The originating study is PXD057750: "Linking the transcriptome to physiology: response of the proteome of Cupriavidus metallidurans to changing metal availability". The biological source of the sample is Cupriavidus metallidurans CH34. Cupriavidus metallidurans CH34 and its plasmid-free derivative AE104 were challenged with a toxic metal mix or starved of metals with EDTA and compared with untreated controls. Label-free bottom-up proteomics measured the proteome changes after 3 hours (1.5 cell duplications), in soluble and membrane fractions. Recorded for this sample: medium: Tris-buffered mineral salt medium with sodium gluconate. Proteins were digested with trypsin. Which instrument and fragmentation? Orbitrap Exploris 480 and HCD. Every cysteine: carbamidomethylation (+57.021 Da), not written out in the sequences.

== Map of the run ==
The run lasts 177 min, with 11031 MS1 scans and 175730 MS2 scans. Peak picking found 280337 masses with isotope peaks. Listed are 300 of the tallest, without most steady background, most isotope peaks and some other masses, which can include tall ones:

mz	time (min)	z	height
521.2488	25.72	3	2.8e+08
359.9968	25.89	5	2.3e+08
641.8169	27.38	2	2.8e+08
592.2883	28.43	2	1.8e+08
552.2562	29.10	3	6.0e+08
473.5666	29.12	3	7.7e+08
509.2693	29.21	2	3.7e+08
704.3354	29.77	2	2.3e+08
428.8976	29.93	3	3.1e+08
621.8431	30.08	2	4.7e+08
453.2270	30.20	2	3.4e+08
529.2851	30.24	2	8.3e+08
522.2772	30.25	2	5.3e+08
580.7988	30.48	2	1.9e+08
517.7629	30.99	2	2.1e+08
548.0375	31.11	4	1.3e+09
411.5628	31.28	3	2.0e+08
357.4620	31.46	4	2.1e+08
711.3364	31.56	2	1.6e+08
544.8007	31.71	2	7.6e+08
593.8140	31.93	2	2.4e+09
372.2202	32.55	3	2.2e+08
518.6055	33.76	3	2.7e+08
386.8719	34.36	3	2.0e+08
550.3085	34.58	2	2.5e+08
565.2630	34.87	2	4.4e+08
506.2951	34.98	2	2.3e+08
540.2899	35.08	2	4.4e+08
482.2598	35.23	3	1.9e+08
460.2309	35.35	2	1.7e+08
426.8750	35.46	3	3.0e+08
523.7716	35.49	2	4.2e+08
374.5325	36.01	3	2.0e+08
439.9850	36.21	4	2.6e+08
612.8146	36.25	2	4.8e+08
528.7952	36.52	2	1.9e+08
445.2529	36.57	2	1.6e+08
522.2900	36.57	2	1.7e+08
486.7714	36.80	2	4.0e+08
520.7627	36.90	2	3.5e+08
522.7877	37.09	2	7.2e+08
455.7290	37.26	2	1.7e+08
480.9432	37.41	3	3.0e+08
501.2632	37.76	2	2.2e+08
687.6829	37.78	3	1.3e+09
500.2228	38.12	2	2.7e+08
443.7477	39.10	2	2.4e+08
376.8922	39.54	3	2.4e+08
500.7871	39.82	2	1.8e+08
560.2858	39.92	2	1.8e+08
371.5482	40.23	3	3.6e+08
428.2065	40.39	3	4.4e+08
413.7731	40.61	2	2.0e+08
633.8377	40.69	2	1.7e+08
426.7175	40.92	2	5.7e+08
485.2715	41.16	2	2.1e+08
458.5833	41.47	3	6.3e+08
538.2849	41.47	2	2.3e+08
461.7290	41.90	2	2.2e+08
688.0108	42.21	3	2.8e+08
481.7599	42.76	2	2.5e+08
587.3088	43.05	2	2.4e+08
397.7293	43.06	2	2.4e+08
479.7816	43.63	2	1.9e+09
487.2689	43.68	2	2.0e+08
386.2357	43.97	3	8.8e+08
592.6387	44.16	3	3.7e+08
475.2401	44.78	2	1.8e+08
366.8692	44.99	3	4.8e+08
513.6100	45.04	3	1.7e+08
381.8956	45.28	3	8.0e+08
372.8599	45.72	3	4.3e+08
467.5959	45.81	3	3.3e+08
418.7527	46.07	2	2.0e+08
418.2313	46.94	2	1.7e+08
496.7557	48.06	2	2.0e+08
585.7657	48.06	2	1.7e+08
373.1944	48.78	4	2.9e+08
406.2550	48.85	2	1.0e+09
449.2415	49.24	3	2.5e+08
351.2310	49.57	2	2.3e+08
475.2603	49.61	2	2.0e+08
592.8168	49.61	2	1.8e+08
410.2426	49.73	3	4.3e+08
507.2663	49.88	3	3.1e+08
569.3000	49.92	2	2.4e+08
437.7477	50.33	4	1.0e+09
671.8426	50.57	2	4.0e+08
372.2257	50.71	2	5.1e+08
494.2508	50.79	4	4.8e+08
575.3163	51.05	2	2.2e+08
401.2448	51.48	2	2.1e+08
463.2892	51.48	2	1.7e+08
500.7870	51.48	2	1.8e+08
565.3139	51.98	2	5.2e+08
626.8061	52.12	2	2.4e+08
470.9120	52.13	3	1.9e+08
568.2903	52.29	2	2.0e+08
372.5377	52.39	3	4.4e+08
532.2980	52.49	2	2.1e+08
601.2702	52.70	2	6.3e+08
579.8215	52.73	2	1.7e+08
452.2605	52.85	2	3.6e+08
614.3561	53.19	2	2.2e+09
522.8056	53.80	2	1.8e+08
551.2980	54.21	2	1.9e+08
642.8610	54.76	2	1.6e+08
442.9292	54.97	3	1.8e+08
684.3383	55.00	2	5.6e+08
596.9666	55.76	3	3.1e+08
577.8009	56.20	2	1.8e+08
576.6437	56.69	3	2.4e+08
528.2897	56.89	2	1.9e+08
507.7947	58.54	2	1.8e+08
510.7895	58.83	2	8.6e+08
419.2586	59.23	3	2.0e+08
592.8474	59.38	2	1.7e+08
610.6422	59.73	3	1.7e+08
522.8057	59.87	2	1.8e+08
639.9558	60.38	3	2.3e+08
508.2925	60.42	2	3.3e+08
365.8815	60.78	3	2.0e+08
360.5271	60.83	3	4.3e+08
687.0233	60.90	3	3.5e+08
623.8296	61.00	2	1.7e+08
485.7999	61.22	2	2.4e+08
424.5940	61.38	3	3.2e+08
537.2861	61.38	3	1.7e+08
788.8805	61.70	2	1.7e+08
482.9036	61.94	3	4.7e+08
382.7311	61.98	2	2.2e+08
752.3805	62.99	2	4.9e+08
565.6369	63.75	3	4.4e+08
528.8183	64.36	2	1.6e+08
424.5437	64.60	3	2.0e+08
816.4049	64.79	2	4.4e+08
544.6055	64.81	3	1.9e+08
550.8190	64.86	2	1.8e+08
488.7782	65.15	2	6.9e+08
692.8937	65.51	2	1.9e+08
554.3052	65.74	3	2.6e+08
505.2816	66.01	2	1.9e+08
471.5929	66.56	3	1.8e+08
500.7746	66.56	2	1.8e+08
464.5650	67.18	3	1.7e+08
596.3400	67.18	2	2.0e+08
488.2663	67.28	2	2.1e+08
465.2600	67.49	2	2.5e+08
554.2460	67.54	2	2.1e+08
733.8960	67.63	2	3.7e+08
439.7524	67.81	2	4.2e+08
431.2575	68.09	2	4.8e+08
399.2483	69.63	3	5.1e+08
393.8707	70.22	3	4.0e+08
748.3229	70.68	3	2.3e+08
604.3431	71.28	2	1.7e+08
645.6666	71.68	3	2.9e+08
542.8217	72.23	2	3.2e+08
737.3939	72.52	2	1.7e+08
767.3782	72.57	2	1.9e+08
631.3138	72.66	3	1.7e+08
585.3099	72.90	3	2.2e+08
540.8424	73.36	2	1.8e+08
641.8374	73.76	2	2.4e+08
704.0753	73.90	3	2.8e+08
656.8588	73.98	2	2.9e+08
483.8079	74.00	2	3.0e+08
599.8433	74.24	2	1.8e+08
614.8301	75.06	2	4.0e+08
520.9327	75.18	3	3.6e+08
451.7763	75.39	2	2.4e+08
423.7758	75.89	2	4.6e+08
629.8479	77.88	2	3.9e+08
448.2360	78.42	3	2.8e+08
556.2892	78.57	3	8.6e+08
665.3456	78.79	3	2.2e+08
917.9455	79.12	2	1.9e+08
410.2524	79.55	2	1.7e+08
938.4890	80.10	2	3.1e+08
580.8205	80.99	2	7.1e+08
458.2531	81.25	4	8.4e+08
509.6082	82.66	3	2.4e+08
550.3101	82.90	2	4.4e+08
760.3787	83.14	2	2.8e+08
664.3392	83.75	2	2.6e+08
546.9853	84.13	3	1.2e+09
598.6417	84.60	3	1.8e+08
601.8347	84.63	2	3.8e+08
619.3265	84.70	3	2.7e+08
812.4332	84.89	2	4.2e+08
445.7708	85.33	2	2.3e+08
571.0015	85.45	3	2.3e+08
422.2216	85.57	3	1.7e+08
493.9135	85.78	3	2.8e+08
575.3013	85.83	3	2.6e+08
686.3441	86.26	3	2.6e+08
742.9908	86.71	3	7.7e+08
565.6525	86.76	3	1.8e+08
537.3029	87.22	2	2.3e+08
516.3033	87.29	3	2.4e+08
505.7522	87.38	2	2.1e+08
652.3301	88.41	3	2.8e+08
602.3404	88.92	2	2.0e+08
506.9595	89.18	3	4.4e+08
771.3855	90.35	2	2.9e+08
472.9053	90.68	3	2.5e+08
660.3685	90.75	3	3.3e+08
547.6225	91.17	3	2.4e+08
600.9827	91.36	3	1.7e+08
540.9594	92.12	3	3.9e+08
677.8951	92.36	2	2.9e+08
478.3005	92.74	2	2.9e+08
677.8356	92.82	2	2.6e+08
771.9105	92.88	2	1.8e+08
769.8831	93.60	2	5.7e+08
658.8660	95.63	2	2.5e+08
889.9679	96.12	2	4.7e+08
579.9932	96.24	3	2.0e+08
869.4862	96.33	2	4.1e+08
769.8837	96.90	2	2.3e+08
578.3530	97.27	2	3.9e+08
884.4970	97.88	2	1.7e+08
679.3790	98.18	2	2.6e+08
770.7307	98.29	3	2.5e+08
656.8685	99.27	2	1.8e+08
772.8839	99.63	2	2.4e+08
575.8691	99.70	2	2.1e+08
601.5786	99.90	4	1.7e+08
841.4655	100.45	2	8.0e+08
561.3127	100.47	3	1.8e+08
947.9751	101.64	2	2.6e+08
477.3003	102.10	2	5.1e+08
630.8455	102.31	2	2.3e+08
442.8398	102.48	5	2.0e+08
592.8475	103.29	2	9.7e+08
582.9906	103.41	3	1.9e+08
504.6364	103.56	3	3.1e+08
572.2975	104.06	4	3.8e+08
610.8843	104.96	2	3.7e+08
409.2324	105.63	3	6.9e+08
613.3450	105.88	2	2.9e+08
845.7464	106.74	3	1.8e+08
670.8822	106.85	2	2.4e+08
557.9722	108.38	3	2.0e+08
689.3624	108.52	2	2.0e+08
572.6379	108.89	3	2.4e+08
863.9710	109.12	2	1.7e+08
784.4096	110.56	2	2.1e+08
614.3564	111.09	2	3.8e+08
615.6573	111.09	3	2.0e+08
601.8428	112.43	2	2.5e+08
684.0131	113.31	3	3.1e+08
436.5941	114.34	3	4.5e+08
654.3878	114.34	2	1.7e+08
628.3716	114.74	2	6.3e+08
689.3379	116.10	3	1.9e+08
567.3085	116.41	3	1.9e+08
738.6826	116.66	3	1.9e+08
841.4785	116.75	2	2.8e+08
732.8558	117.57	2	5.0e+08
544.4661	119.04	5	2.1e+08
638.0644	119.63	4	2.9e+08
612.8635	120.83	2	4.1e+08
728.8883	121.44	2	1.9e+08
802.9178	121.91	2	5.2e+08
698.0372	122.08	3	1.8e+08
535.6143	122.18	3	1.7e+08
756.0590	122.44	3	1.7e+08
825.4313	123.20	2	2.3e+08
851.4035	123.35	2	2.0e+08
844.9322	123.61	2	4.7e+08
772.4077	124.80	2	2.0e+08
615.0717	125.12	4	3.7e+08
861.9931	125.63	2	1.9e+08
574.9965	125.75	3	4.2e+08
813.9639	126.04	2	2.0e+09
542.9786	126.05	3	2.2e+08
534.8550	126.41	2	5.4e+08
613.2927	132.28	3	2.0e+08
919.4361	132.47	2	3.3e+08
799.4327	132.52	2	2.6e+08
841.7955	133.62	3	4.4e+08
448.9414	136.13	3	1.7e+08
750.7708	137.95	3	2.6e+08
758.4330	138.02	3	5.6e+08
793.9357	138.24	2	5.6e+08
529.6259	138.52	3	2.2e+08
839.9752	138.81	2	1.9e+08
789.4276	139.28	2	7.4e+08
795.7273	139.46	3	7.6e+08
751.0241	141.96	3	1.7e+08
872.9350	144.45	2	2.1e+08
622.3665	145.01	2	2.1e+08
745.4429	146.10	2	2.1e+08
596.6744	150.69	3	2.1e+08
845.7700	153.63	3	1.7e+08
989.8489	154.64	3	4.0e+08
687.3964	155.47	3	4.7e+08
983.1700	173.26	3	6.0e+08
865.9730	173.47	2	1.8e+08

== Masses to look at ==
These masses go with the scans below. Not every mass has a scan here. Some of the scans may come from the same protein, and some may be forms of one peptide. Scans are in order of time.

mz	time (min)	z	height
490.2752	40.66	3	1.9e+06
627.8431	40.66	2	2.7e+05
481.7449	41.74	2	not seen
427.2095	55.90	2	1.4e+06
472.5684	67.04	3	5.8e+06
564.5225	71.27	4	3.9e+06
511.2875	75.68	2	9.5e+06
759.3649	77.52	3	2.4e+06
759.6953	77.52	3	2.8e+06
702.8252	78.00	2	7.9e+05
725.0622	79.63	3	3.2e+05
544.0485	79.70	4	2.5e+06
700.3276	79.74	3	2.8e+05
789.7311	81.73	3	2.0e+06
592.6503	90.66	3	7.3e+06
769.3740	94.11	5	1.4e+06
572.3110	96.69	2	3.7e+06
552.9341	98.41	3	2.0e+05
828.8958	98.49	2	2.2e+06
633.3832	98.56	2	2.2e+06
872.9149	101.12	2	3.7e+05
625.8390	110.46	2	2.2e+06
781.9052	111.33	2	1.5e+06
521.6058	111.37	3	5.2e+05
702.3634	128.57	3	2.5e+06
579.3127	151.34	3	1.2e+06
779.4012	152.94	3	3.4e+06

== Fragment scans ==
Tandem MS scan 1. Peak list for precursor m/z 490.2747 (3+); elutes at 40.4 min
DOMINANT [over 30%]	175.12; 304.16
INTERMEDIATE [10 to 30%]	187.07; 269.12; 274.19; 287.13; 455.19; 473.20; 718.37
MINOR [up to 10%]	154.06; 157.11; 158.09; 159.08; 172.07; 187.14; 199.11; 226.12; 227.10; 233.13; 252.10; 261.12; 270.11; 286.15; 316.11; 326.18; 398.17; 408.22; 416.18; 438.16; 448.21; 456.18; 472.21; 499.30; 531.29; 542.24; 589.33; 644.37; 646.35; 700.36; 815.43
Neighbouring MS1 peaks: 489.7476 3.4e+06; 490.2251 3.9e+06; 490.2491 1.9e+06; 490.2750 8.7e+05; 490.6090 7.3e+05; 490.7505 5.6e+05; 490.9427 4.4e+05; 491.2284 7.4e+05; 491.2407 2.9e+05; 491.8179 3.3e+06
Proposed peptides:
- TLTATHTVLAAGGAGK (0.60)
Matched peaks:
- 304.16: b6-H2O++
- 187.14: a2
- 531.29: y7
- 644.37: y8

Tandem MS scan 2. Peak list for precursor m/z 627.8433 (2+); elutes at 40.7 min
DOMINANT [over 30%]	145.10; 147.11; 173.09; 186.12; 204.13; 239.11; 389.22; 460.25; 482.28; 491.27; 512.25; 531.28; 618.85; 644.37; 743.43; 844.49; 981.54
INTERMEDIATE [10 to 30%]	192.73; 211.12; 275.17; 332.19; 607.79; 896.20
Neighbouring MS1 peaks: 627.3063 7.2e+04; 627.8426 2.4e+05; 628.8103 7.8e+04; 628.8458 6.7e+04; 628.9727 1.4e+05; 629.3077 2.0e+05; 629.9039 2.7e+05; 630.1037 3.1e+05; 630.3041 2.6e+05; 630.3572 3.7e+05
Proposed peptides:
- TATHTVLAAGGAGK (0.99)
Matched peaks:
- 844.49: y10
- 204.13: y2
- 389.22: y5
- 239.11: internal-TH
- 460.25: y6
- 743.43: y9
- 186.12: y2-H2O
- 482.28: y11-H2O++
- 147.11: y1
- 173.09: b2
- 644.37: y8
- 512.25: b5
- 491.27: y11++
- 531.28: y7
- 981.54: y11
- 145.10: a2
- 618.85: precursor-H2O++
- 332.19: y4
- 211.12: internal-TH-CO
- 275.17: y3

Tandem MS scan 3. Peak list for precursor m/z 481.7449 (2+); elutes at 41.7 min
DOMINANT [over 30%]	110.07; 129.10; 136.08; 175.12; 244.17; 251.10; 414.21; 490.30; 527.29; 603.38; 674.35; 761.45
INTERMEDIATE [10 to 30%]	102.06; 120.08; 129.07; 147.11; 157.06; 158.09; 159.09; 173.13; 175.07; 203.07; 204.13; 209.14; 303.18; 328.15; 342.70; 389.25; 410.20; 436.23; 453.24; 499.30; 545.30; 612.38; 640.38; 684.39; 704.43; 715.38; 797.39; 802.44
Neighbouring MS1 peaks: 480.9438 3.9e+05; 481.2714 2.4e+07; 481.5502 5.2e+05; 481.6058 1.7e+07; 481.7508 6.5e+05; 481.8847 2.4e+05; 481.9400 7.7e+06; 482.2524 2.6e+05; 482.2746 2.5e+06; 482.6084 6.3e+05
Proposed peptides:
- DYPETLPK (0.90)
Matched peaks:
- 129.10: y1-H2O
- 251.10: a2
- 136.08: imm Y
- 244.17: y2
- 342.70: y6++
- 684.39: y6
- 147.11: y1
- 102.06: imm E
- 328.15: internal-PET

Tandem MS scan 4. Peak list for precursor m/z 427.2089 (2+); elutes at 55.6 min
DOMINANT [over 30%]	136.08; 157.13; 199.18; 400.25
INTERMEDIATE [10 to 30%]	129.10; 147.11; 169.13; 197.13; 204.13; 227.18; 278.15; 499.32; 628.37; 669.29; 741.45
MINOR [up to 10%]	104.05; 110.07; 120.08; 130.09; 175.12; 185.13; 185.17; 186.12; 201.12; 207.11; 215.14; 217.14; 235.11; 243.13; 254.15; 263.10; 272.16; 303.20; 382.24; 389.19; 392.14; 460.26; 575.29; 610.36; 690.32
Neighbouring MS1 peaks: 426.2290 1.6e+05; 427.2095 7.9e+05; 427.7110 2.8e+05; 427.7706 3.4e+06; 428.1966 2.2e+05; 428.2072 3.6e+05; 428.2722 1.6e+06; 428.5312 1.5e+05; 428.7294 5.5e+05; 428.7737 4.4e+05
Proposed peptides:
- AIDFEMK (0.60)
Matched peaks:
- 157.13: a2
- 129.10: y1-H2O
- 147.11: y1
- 669.29: y5
- 278.15: y2
- 120.08: imm F
- 130.09: y1-NH3
- 389.19: y3-H2O
- 104.05: imm M
- 272.16: a3
- 185.13: b2

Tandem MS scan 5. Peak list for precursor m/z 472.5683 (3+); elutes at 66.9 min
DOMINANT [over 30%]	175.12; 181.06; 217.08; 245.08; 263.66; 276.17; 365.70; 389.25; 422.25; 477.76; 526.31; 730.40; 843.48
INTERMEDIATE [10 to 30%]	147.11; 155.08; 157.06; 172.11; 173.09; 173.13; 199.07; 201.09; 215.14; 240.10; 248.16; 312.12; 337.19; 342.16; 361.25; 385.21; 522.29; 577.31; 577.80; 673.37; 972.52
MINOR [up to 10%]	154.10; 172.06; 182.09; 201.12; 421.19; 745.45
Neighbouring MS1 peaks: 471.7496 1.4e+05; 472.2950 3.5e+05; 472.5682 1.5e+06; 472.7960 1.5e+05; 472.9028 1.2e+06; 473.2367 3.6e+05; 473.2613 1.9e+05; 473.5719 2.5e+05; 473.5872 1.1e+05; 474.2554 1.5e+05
Proposed peptides:
- DEQAELGFHLTR (0.99)
Matched peaks:
- 217.08: a2
- 730.40: y6
- 263.66: y4++
- 526.31: y4
- 389.25: y3
- 175.12: y1
- 365.70: y6++
- 245.08: b2
- 843.48: y7
- 422.25: y7++
- 276.17: y2
- 477.76: y8-H2O++
- 201.09: internal-AE
- 673.37: y5
- 972.52: y8
- 215.14: internal-LT
- 577.80: y10-NH3++
- 173.09: internal-AE-CO
- 337.19: y5++
- 577.31: y10-H2O++
- 522.29: y9++
- 342.16: internal-GFH

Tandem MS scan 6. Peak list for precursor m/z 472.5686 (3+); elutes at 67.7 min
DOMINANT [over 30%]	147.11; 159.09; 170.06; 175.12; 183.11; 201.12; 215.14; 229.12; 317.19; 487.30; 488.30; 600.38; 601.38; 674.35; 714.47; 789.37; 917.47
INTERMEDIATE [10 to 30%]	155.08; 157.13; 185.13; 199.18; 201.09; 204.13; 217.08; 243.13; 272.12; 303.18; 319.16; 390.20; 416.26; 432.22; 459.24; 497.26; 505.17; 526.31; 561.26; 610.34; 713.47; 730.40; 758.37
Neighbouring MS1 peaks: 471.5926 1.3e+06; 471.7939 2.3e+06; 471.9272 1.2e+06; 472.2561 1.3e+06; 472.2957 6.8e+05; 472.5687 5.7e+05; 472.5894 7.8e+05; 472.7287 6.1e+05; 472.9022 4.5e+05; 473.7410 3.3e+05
Same precursor as scan 5. Recurring here: scan 5's y1, y4 and y6.
Proposed peptides:
- DEQAELGFHLTR (0.90)
Matched peaks:
- 175.12: y1
- 217.08: a2
- 730.40: y6
- 526.31: y4
Further peaks fit a co-eluting peptide: EVLIALQR [z=2] - b2 229.12, y2 303.18, y3 416.26, y4 487.30, y5 600.38, y6 713.47

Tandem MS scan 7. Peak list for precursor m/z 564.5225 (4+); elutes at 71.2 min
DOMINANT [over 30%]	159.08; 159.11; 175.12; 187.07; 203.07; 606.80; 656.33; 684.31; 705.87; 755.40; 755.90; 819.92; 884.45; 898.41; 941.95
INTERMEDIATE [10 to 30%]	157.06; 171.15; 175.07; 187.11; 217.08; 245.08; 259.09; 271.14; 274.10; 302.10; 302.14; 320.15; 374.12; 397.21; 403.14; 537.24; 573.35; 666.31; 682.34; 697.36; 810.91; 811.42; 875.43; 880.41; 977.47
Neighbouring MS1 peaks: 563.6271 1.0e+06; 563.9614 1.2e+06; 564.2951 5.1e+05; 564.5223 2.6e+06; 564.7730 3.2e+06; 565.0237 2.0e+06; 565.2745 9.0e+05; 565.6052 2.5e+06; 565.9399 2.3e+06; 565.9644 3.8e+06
Proposed peptides:
- VSDADEEVVVSHNWDELRR (0.99)
Matched peaks:
- 705.87: y11++
- 656.33: y10++
- 755.90: y12++ isotope
- 755.40: y12++
- 819.92: y13++
- 606.80: y9++
- 203.07: internal-SD
- 175.12: y1
- 941.95: y15++
- 159.11: a2
- 884.45: y14++
- 159.08: internal-DA-CO
- 187.07: internal-DA
- 187.11: b2
- 245.08: internal-DE
- 374.12: internal-DEE
- 573.35: y4
- 175.07: internal-SD-CO
- 875.43: y14-H2O++
- 217.08: internal-DE-CO
- 977.47: y16++
- 259.09: internal-EE
- 811.42: y13-NH3++
- 810.91: y13-H2O++
- 302.14: b3
- 302.10: internal-DAD
- 697.36: y11-NH3++
- 274.10: internal-SDA

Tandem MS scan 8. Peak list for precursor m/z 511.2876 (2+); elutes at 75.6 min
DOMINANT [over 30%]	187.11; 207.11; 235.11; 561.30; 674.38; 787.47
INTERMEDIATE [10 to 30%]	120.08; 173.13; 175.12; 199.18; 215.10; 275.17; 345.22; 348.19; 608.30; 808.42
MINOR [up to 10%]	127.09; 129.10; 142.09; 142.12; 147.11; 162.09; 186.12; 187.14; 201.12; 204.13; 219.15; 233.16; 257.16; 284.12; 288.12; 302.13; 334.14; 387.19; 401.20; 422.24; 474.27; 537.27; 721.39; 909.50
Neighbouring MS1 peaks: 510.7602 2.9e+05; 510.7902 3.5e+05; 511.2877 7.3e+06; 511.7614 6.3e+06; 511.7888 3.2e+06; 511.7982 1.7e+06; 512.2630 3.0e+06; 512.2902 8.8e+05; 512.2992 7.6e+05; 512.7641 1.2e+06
Proposed peptides:
- SFLISEAVR (0.99)
Matched peaks:
- 207.11: a2
- 561.30: y5
- 235.11: b2
- 674.38: y6
- 787.47: y7
- 120.08: imm F
- 173.13: internal-IS-CO
- 175.12: y1
- 348.19: b3
- 345.22: y3
- 201.12: internal-IS
- 288.12: internal-SEA
- 474.27: y4
- 387.19: internal-SEAV
- 257.16: y2-NH3
- 401.20: internal-ISEA
Further peaks fit a co-eluting peptide: DVSLADFAGK [z=2] - y1 147.11, y2 204.13, b2 215.10, y3 275.17, b3 302.13, y4 422.24, y5 537.27, y6 608.30, y7 721.39, y8 808.42

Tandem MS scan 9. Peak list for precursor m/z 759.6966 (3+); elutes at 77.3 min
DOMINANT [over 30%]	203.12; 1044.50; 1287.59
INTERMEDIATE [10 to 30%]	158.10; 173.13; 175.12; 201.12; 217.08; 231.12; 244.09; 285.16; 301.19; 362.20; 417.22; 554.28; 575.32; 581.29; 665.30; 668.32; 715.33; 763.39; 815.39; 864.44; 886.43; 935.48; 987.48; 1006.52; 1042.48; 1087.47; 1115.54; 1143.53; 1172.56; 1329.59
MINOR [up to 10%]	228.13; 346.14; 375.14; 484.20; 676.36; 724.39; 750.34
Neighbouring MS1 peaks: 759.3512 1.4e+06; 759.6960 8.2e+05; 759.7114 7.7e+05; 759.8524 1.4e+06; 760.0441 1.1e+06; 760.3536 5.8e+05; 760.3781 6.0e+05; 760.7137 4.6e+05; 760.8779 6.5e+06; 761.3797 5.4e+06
Proposed peptides:
- TDLGNLYAVGETGCTGLHGANR with an M+1 precursor (0.90)
Matched peaks:
- 1329.59: y13
- 1042.48: y10
- 554.28: y5
- 417.22: y4
- 1143.53: y11
- 217.08: b2
- 285.16: internal-LGN
- 987.48: b10-NH3
- 665.30: y13++
- 175.12: y1
- 1115.54: b11-H2O
- 228.13: internal-AVG
- 724.39: y7
- 484.20: b5-NH3
- 750.34: y15++

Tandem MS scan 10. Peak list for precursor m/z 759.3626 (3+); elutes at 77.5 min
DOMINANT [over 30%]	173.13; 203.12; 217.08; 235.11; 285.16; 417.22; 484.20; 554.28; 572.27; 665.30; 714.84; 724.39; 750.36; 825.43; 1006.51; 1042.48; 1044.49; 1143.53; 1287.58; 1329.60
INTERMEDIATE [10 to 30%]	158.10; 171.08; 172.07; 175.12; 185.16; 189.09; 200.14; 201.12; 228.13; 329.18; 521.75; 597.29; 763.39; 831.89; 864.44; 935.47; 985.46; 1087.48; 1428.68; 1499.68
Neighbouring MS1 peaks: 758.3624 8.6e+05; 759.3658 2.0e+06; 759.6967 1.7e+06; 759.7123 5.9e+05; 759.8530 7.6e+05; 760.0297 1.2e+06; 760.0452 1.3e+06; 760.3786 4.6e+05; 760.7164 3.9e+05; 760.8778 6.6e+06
Proposed peptides:
- TDLGNLYAVGETGCTGLHGANR (0.99)
Matched peaks:
- 1329.60: y13
- 417.22: y4
- 554.28: y5
- 665.30: y13++
- 1042.48: y10
- 1143.53: y11
- 217.08: b2
- 285.16: internal-LGN
- 724.39: y7
- 714.84: y14++
- 825.43: y8
- 750.36: y15++
- 572.27: y11++
- 484.20: b5-NH3
- 235.11: internal-YA
- 175.12: y1
- 831.89: y16++
- 172.07: internal-GN
- 1428.68: y14
- 985.46: y9
- 228.13: internal-NL
- 189.09: a2
- 200.14: internal-NL-CO
- 597.29: b6-NH3
- 521.75: y10++

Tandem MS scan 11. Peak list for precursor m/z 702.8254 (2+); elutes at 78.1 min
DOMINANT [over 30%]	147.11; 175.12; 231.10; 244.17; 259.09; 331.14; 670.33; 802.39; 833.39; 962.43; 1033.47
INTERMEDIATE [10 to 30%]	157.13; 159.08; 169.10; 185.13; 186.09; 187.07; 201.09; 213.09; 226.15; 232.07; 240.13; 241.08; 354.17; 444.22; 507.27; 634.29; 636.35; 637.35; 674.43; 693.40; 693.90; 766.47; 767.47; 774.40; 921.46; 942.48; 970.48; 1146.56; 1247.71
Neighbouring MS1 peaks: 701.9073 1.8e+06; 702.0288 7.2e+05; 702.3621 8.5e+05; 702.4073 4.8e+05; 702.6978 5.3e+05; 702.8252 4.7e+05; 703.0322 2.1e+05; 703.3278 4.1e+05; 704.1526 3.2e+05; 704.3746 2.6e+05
Proposed peptides:
- EEIAEYYANFR (0.99)
Matched peaks:
- 259.09: b2
- 1033.47: y8
- 833.39: y6
- 962.43: y7
- 175.12: y1
- 231.10: a2
- 670.33: y5
- 507.27: y4
- 241.08: b2-H2O
- 1146.56: y9
- 354.17: b3-H2O

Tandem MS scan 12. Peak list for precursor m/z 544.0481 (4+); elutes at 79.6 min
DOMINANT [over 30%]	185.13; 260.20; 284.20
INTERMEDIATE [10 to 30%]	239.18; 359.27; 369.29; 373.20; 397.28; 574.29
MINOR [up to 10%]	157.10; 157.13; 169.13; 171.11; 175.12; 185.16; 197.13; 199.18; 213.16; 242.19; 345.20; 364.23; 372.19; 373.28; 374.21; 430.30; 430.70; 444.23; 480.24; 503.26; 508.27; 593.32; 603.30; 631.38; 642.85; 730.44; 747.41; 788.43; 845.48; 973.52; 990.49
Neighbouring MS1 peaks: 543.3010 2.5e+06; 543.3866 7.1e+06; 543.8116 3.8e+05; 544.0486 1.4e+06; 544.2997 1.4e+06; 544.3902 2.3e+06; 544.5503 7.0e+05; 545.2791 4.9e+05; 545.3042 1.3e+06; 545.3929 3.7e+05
Proposed peptides:
- IIHVADATGHAVVTTLAEQAR (0.90)
Matched peaks:
- 574.29: y5
- 503.26: y4
- 593.32: b12++
- 175.12: y1
- 508.27: b10++
- 364.23: b3
- 642.85: b13++
- 199.18: a2
- 788.43: y7

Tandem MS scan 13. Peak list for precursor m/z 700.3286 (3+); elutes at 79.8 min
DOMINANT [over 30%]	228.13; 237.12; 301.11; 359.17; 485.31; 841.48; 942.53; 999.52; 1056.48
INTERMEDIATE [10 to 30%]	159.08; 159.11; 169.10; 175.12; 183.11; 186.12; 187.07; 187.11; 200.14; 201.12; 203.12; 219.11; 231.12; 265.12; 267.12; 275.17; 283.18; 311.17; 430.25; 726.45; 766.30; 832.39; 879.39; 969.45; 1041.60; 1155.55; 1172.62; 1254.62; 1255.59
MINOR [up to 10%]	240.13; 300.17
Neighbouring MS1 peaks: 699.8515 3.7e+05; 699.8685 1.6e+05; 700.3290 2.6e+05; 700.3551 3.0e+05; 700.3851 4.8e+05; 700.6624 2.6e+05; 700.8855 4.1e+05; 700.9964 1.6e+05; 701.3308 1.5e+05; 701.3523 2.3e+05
Proposed peptides:
- VSDADEEVVVSHNWDELR (0.90)
Matched peaks:
- 1056.48: y8
- 1155.55: y9
- 1254.62: y10
- 175.12: y1
- 969.45: y7
- 187.11: b2
- 159.11: a2
- 832.39: y6
- 169.10: b2-H2O
Further peaks fit a co-eluting peptide: AGVMVTDGALPAGIK [z=2] - b3 228.13, b4 359.17, y5 485.31, y8 726.45, y9 841.48, y10 942.53

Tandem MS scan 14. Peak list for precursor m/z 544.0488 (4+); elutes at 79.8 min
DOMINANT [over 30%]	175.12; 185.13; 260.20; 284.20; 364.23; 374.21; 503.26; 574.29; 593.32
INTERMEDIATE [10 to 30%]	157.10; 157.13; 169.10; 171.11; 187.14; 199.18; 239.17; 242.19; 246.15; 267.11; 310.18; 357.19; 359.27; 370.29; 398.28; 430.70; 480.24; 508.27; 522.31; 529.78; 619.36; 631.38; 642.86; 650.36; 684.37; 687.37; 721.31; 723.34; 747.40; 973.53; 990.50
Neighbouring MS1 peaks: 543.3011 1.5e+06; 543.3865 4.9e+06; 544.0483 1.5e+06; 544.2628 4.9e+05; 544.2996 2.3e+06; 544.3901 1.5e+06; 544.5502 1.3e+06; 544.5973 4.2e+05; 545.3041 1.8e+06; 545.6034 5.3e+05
Same precursor as scan 12 and at about the same time. The peaks in common include scan 12's b3, b10++, b12++, b13++, y1, y4 and y5.
Proposed peptides:
- IIHVADATGHAVVTTLAEQAR (0.99)
Matched peaks:
- 574.29: y5
- 503.26: y4
- 593.32: b12++
- 175.12: y1
- 185.13: internal-LA
- 364.23: b3
- 508.27: b10++
- 199.18: a2
- 687.37: y6
- 171.11: internal-VA
- 684.37: b14-H2O++
- 157.13: internal-LA-CO
- 642.86: b13++
- 246.15: y2
- 357.19: y3-NH3

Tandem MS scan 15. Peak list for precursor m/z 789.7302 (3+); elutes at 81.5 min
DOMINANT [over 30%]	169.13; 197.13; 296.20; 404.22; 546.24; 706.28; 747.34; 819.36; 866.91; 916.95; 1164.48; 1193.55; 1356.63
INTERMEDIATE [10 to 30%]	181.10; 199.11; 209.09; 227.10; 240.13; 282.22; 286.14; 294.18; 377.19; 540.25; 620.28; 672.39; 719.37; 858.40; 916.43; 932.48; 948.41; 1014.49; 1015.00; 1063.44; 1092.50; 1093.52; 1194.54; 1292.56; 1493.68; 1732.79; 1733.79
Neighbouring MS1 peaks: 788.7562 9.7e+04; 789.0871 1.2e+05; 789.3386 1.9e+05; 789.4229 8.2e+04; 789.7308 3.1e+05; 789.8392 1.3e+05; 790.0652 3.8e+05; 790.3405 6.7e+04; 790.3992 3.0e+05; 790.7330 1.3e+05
Proposed peptides:
- EPIPVVPAAHYTCGGVVTDTAGR (0.99)
Matched peaks:
- 866.91: y17++
- 1356.63: y13
- 1193.55: y12
- 404.22: y4
- 296.20: internal-PVV
- 747.34: y14++
- 916.43: y18++
- 209.09: b2-H2O
- 1092.50: y11
- 227.10: b2
- 1014.49: y20++
- 199.11: a2
- 240.13: internal-PAA
- 932.48: y10
- 1493.68: y14
- 1733.79: y17 isotope
- 540.25: internal-PAAHY
- 719.37: y7
- 1732.79: y17
- 377.19: internal-PAAH
- 858.40: y17-NH3++

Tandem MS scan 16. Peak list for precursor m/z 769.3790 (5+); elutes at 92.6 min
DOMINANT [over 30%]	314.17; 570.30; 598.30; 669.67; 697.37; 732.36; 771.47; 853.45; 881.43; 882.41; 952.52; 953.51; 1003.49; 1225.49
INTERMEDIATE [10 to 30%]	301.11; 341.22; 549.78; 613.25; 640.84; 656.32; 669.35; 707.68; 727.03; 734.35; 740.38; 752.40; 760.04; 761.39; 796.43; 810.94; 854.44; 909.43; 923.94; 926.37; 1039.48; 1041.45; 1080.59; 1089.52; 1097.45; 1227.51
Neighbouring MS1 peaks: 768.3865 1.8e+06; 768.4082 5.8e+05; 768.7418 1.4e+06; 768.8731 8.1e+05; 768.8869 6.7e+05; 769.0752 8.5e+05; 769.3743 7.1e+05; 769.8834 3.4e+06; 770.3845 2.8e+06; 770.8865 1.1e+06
Proposed peptides: not identified

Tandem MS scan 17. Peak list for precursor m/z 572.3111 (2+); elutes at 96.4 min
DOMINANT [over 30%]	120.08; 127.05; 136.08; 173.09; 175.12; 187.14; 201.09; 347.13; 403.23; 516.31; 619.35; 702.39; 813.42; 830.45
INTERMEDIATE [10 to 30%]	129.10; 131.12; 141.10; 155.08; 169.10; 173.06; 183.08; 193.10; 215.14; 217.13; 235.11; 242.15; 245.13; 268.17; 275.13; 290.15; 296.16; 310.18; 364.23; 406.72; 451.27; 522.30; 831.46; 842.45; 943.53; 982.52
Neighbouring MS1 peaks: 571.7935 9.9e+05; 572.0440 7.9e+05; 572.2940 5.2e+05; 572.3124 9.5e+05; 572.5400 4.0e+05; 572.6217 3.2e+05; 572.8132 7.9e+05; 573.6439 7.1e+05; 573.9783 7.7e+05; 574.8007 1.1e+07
Proposed peptides:
- EAIQWLIDR (0.99)
Matched peaks:
- 702.39: y5
- 175.12: y1
- 830.45: y6
- 201.09: b2
- 516.31: y4
- 813.42: y6-NH3
- 403.23: y3
- 173.09: a2
- 290.15: y2
- 406.72: y6-H2O++
- 242.15: internal-IQ
- 943.53: y7
- 183.08: b2-H2O
- 296.16: b3-H2O

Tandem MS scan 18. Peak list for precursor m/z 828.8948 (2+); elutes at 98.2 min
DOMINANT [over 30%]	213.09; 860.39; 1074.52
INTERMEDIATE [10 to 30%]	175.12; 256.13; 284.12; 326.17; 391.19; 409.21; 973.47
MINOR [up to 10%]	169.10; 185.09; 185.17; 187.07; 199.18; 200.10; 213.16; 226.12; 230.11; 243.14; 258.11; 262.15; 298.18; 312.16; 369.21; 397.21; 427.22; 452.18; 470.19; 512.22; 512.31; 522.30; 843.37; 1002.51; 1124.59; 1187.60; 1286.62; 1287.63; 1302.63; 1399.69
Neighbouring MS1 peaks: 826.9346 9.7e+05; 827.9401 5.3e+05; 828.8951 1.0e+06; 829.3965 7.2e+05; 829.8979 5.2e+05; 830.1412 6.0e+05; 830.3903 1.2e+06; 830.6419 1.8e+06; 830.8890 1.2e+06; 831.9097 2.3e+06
Proposed peptides:
- ADAPDITLPAWDESR (0.99)
Matched peaks:
- 860.39: y7
- 1074.52: y9
- 213.09: internal-PD
- 973.47: y8
- 326.17: internal-PDI
- 284.12: internal-DAP
- 391.19: y3
- 175.12: y1
- 1187.60: y10
- 262.15: y2
- 1302.63: y11
- 1399.69: y12
- 187.07: b2
- 185.09: internal-PD-CO
- 258.11: b3
- 427.22: internal-PDIT
- 470.19: b5
- 169.10: internal-AP
- 230.11: a3
- 452.18: b5-H2O
- 397.21: internal-APDI
- 843.37: y7-NH3

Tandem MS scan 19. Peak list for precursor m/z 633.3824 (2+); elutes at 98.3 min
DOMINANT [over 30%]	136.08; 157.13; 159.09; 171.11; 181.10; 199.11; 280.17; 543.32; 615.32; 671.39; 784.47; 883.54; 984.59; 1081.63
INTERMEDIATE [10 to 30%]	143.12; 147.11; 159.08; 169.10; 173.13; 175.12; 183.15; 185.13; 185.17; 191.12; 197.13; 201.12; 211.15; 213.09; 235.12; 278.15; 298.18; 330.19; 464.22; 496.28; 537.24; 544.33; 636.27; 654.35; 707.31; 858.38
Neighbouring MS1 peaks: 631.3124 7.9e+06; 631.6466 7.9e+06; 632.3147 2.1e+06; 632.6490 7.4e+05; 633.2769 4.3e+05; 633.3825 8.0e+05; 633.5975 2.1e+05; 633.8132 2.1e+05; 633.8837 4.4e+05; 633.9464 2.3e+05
Proposed peptides:
- ALPTVLQPLTGR (0.99)
Matched peaks:
- 543.32: y5
- 784.47: y7
- 157.13: a2
- 883.54: y8
- 671.39: y6
- 984.59: y9
- 1081.63: y10
- 181.10: internal-PT-H2O
- 171.11: internal-PT-CO
- 280.17: internal-PTV-H2O
- 199.11: internal-PT
- 175.12: y1
- 298.18: internal-PTV
- 185.13: b2
- 201.12: internal-TV
- 173.13: internal-TV-CO
- 654.35: y6-NH3
- 211.15: internal-LP
- 183.15: internal-LP-CO
- 159.08: internal-TG
Further peaks fit a co-eluting peptide: HGLNDYTGWFAGDADMK [z=3] - y1 147.11, y2 278.15, y4 464.22, b5 537.24, y6 636.27, y7 707.31

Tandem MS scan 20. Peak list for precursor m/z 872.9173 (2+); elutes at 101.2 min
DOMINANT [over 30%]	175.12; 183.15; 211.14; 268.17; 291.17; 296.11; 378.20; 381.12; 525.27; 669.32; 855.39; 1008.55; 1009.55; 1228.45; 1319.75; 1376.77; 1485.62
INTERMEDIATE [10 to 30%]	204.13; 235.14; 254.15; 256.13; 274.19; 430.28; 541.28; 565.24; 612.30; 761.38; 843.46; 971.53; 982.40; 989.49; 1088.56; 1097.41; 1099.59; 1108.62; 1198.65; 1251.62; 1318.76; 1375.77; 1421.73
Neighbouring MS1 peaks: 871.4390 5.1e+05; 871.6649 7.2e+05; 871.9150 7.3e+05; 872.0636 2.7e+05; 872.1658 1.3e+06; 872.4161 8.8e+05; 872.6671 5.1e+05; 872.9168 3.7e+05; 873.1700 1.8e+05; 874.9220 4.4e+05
Proposed peptides:
- CYGLYVLDAETGEVR (0.99)
Matched peaks:
- 381.12: b3
- 296.11: a2
- 175.12: y1
- 1251.62: y11
- 761.38: y7
- 274.19: y2
- 989.49: y9
- 1088.56: y10
- 1421.73: y13

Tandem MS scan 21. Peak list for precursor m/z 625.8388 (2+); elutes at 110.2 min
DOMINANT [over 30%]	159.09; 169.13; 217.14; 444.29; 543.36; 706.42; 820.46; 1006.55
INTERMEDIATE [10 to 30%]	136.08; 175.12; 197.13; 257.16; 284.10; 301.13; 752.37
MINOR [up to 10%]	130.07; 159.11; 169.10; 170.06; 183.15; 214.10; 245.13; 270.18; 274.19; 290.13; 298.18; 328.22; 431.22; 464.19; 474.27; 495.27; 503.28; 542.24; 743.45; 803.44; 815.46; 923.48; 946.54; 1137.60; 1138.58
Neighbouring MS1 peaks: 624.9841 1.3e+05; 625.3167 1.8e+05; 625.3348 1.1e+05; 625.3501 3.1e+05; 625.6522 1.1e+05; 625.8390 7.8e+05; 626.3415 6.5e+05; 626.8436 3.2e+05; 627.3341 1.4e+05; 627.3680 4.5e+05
Proposed peptides:
- LMWNYVGIVR (0.99)
Matched peaks:
- 159.09: imm W
- 1006.55: y8
- 820.46: y7
- 217.14: a2
- 706.42: y6
- 543.36: y5
- 444.29: y4
- 175.12: y1
- 301.13: internal-WN
- 136.08: imm Y
- 257.16: y2-NH3
- 1137.60: y9
- 245.13: b2
- 274.19: y2
- 803.44: y7-NH3
- 464.19: internal-WNY
- 270.18: internal-VGI

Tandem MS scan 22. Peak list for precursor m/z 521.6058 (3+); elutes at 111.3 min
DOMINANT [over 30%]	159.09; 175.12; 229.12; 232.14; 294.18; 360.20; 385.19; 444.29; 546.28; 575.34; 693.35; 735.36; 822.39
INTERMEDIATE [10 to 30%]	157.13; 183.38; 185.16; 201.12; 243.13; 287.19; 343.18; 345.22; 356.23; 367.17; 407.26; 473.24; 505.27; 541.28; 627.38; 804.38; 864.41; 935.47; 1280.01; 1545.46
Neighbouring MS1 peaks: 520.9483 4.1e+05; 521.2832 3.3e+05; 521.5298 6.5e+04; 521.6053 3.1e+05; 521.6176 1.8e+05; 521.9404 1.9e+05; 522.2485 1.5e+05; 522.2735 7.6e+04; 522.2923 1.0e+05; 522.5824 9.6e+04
Proposed peptides:
- LASNSLLECMVIGR (0.99)
Matched peaks:
- 175.12: y1
- 575.34: y5
- 232.14: y2
- 735.36: y6
- 444.29: y4
- 345.22: y3
- 864.41: y7
- 157.13: a2
- 473.24: b5

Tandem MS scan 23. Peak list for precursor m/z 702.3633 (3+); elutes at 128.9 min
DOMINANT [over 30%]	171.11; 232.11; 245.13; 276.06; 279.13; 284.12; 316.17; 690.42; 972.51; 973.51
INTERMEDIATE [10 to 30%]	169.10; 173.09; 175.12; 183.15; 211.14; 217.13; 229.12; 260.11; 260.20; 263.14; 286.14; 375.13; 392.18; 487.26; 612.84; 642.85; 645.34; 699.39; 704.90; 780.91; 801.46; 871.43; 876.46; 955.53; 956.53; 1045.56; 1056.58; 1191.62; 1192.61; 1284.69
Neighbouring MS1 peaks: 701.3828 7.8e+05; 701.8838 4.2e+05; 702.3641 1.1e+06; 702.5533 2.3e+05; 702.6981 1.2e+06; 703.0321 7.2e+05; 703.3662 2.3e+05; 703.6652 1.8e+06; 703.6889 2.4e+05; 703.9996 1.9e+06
Proposed peptides:
- GLDCVYLDITHQPVSFLK (0.99)
Matched peaks:
- 171.11: b2
- 690.42: y6
- 1056.58: y9
- 780.91: y13++
- 801.46: y7-NH3
- 375.13: internal-DCV
- 1284.69: y11
- 286.14: b3
- 956.53: y8 isotope
- 955.53: y8
- 260.20: y2
- 642.85: y11++
- 699.39: y12++
- 392.18: internal-YLD

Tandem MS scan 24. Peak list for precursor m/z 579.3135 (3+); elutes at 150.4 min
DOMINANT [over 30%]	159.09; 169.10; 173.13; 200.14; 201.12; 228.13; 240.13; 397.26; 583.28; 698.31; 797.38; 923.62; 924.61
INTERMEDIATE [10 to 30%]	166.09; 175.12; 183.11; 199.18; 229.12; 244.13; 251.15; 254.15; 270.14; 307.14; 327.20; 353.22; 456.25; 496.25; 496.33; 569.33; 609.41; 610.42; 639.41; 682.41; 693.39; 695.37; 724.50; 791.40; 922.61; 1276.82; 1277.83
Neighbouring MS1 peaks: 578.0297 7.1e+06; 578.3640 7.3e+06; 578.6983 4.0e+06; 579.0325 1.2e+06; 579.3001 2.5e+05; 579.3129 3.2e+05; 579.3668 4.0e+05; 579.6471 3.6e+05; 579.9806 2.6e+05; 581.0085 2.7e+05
Proposed peptides:
- NLVEVASLIVDSAYSR (0.99)
Matched peaks:
- 698.31: y6
- 797.38: y7
- 583.28: y5
- 200.14: a2
- 228.13: b2
- 496.25: y4
- 175.12: y1
- 456.25: b4
- 327.20: b3
- 695.37: b7-H2O

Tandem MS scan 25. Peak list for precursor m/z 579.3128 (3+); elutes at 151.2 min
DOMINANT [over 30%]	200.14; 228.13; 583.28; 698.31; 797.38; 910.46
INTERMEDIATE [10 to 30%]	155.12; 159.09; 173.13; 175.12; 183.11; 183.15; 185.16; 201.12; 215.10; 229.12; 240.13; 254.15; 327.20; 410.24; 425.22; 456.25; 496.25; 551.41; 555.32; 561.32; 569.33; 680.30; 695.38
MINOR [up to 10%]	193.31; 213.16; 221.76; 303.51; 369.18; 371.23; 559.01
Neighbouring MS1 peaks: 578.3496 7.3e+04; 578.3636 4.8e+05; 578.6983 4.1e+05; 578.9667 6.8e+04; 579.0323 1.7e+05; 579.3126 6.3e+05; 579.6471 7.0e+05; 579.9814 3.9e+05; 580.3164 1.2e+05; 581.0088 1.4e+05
The same precursor as scan 24. Recurring here: that scan's b2, b3, b4, y1, y4, y5, y6 and y7.
Proposed peptides:
- NLVEVASLIVDSAYSR (0.99)
Matched peaks:
- 698.31: y6
- 797.38: y7
- 583.28: y5
- 200.14: a2
- 228.13: b2
- 910.46: y8
- 175.12: y1
- 456.25: b4
- 327.20: b3
- 496.25: y4
- 201.12: internal-SL
- 229.12: internal-VE
- 425.22: y3
- 183.11: internal-SL-H2O
- 185.16: internal-LV-CO
- 555.32: b5
- 173.13: internal-SL-CO
- 215.10: internal-VD
- 680.30: y6-H2O
- 695.38: b7-H2O
- 213.16: internal-LV
- 371.23: internal-VASL

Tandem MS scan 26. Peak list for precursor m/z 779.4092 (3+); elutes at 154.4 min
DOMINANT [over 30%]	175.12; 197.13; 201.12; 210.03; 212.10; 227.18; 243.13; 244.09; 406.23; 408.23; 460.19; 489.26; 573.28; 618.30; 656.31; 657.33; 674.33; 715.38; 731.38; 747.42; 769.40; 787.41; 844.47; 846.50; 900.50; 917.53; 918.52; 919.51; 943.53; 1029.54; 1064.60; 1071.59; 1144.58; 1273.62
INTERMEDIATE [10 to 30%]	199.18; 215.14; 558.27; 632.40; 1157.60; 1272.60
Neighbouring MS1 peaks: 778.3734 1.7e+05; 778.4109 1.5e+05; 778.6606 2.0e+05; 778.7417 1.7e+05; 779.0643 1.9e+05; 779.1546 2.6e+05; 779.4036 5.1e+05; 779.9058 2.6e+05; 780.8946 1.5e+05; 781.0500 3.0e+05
Proposed peptides:
- (pyro)-QHPNITILEDQFAVDLITSAK (0.99)
Matched peaks:
- 769.40: b7-H2O
- 656.31: b6-H2O
- 787.41: b7
- 201.12: y2-NH3
- 917.53: y9
- 846.50: y8
- 573.28: b5
- 243.13: internal-LE
- 747.42: y7
- 900.50: b8
- 406.23: y4
- 1064.60: y10
- 1144.58: b10
- 1029.54: b9
- 244.09: internal-DQ
- 197.13: internal-IT-H2O
- 460.19: b4
- 227.18: internal-IL
- 674.33: b6
- 212.10: internal-PN
- 215.14: internal-IT
- 199.18: internal-IL-CO
- 632.40: y6

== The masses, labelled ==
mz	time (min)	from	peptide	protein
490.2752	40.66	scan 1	TLTATHTVLAAGGAGK (uncertain)	nadB, if the peptide is right
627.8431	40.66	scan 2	TATHTVLAAGGAGK	nadB
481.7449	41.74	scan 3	DYPETLPK	nadB
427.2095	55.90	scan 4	AIDFEMK (uncertain)	nadB, if the peptide is right
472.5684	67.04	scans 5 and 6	DEQAELGFHLTR	nadB
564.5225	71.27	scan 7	VSDADEEVVVSHNWDELRR	nadB
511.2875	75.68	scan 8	SFLISEAVR	nadB
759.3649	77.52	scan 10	TDLGNLYAVGETGCTGLHGANR	nadB
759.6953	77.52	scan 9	TDLGNLYAVGETGCTGLHGANR with an M+1 precursor	nadB
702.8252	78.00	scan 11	EEIAEYYANFR	nadB
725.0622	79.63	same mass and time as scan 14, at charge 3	IIHVADATGHAVVTTLAEQAR	nadB
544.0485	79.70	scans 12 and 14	IIHVADATGHAVVTTLAEQAR	nadB
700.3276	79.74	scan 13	VSDADEEVVVSHNWDELR	nadB
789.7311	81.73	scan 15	EPIPVVPAAHYTCGGVVTDTAGR	nadB
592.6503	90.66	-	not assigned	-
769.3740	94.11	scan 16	not assigned	-
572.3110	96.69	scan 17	EAIQWLIDR	nadB
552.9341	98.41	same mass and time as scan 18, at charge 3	ADAPDITLPAWDESR	nadB
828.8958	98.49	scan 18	ADAPDITLPAWDESR	nadB
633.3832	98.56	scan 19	ALPTVLQPLTGR	nadB
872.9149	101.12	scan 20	CYGLYVLDAETGEVR	nadB
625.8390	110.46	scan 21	LMWNYVGIVR	nadB
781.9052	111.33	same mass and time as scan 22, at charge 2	LASNSLLECMVIGR	nadB
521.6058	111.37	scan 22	LASNSLLECMVIGR	nadB
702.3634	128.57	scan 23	GLDCVYLDITHQPVSFLK	nadB
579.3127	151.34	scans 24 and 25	NLVEVASLIVDSAYSR	nadB
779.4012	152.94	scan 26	(pyro)-QHPNITILEDQFAVDLITSAK	nadB

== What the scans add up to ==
- Scans 2, 3, 5, 6, 7, 8, 9, 10, 11, 12, 13, 14, 15, 17, 18, 19, 20, 21, 22, 23, 24, 25 and 26: 19 peptides of L-aspartate oxidase (nadB, Q1LJD1). These scans cover residues 86-94, 101-112, 121-162, 170-184, 187-200, 246-254, 296-313, 333-391, 403-446, 463-473, 483-498 and 509-528 of its 535 residues. Scans 1 and 4 may belong here too.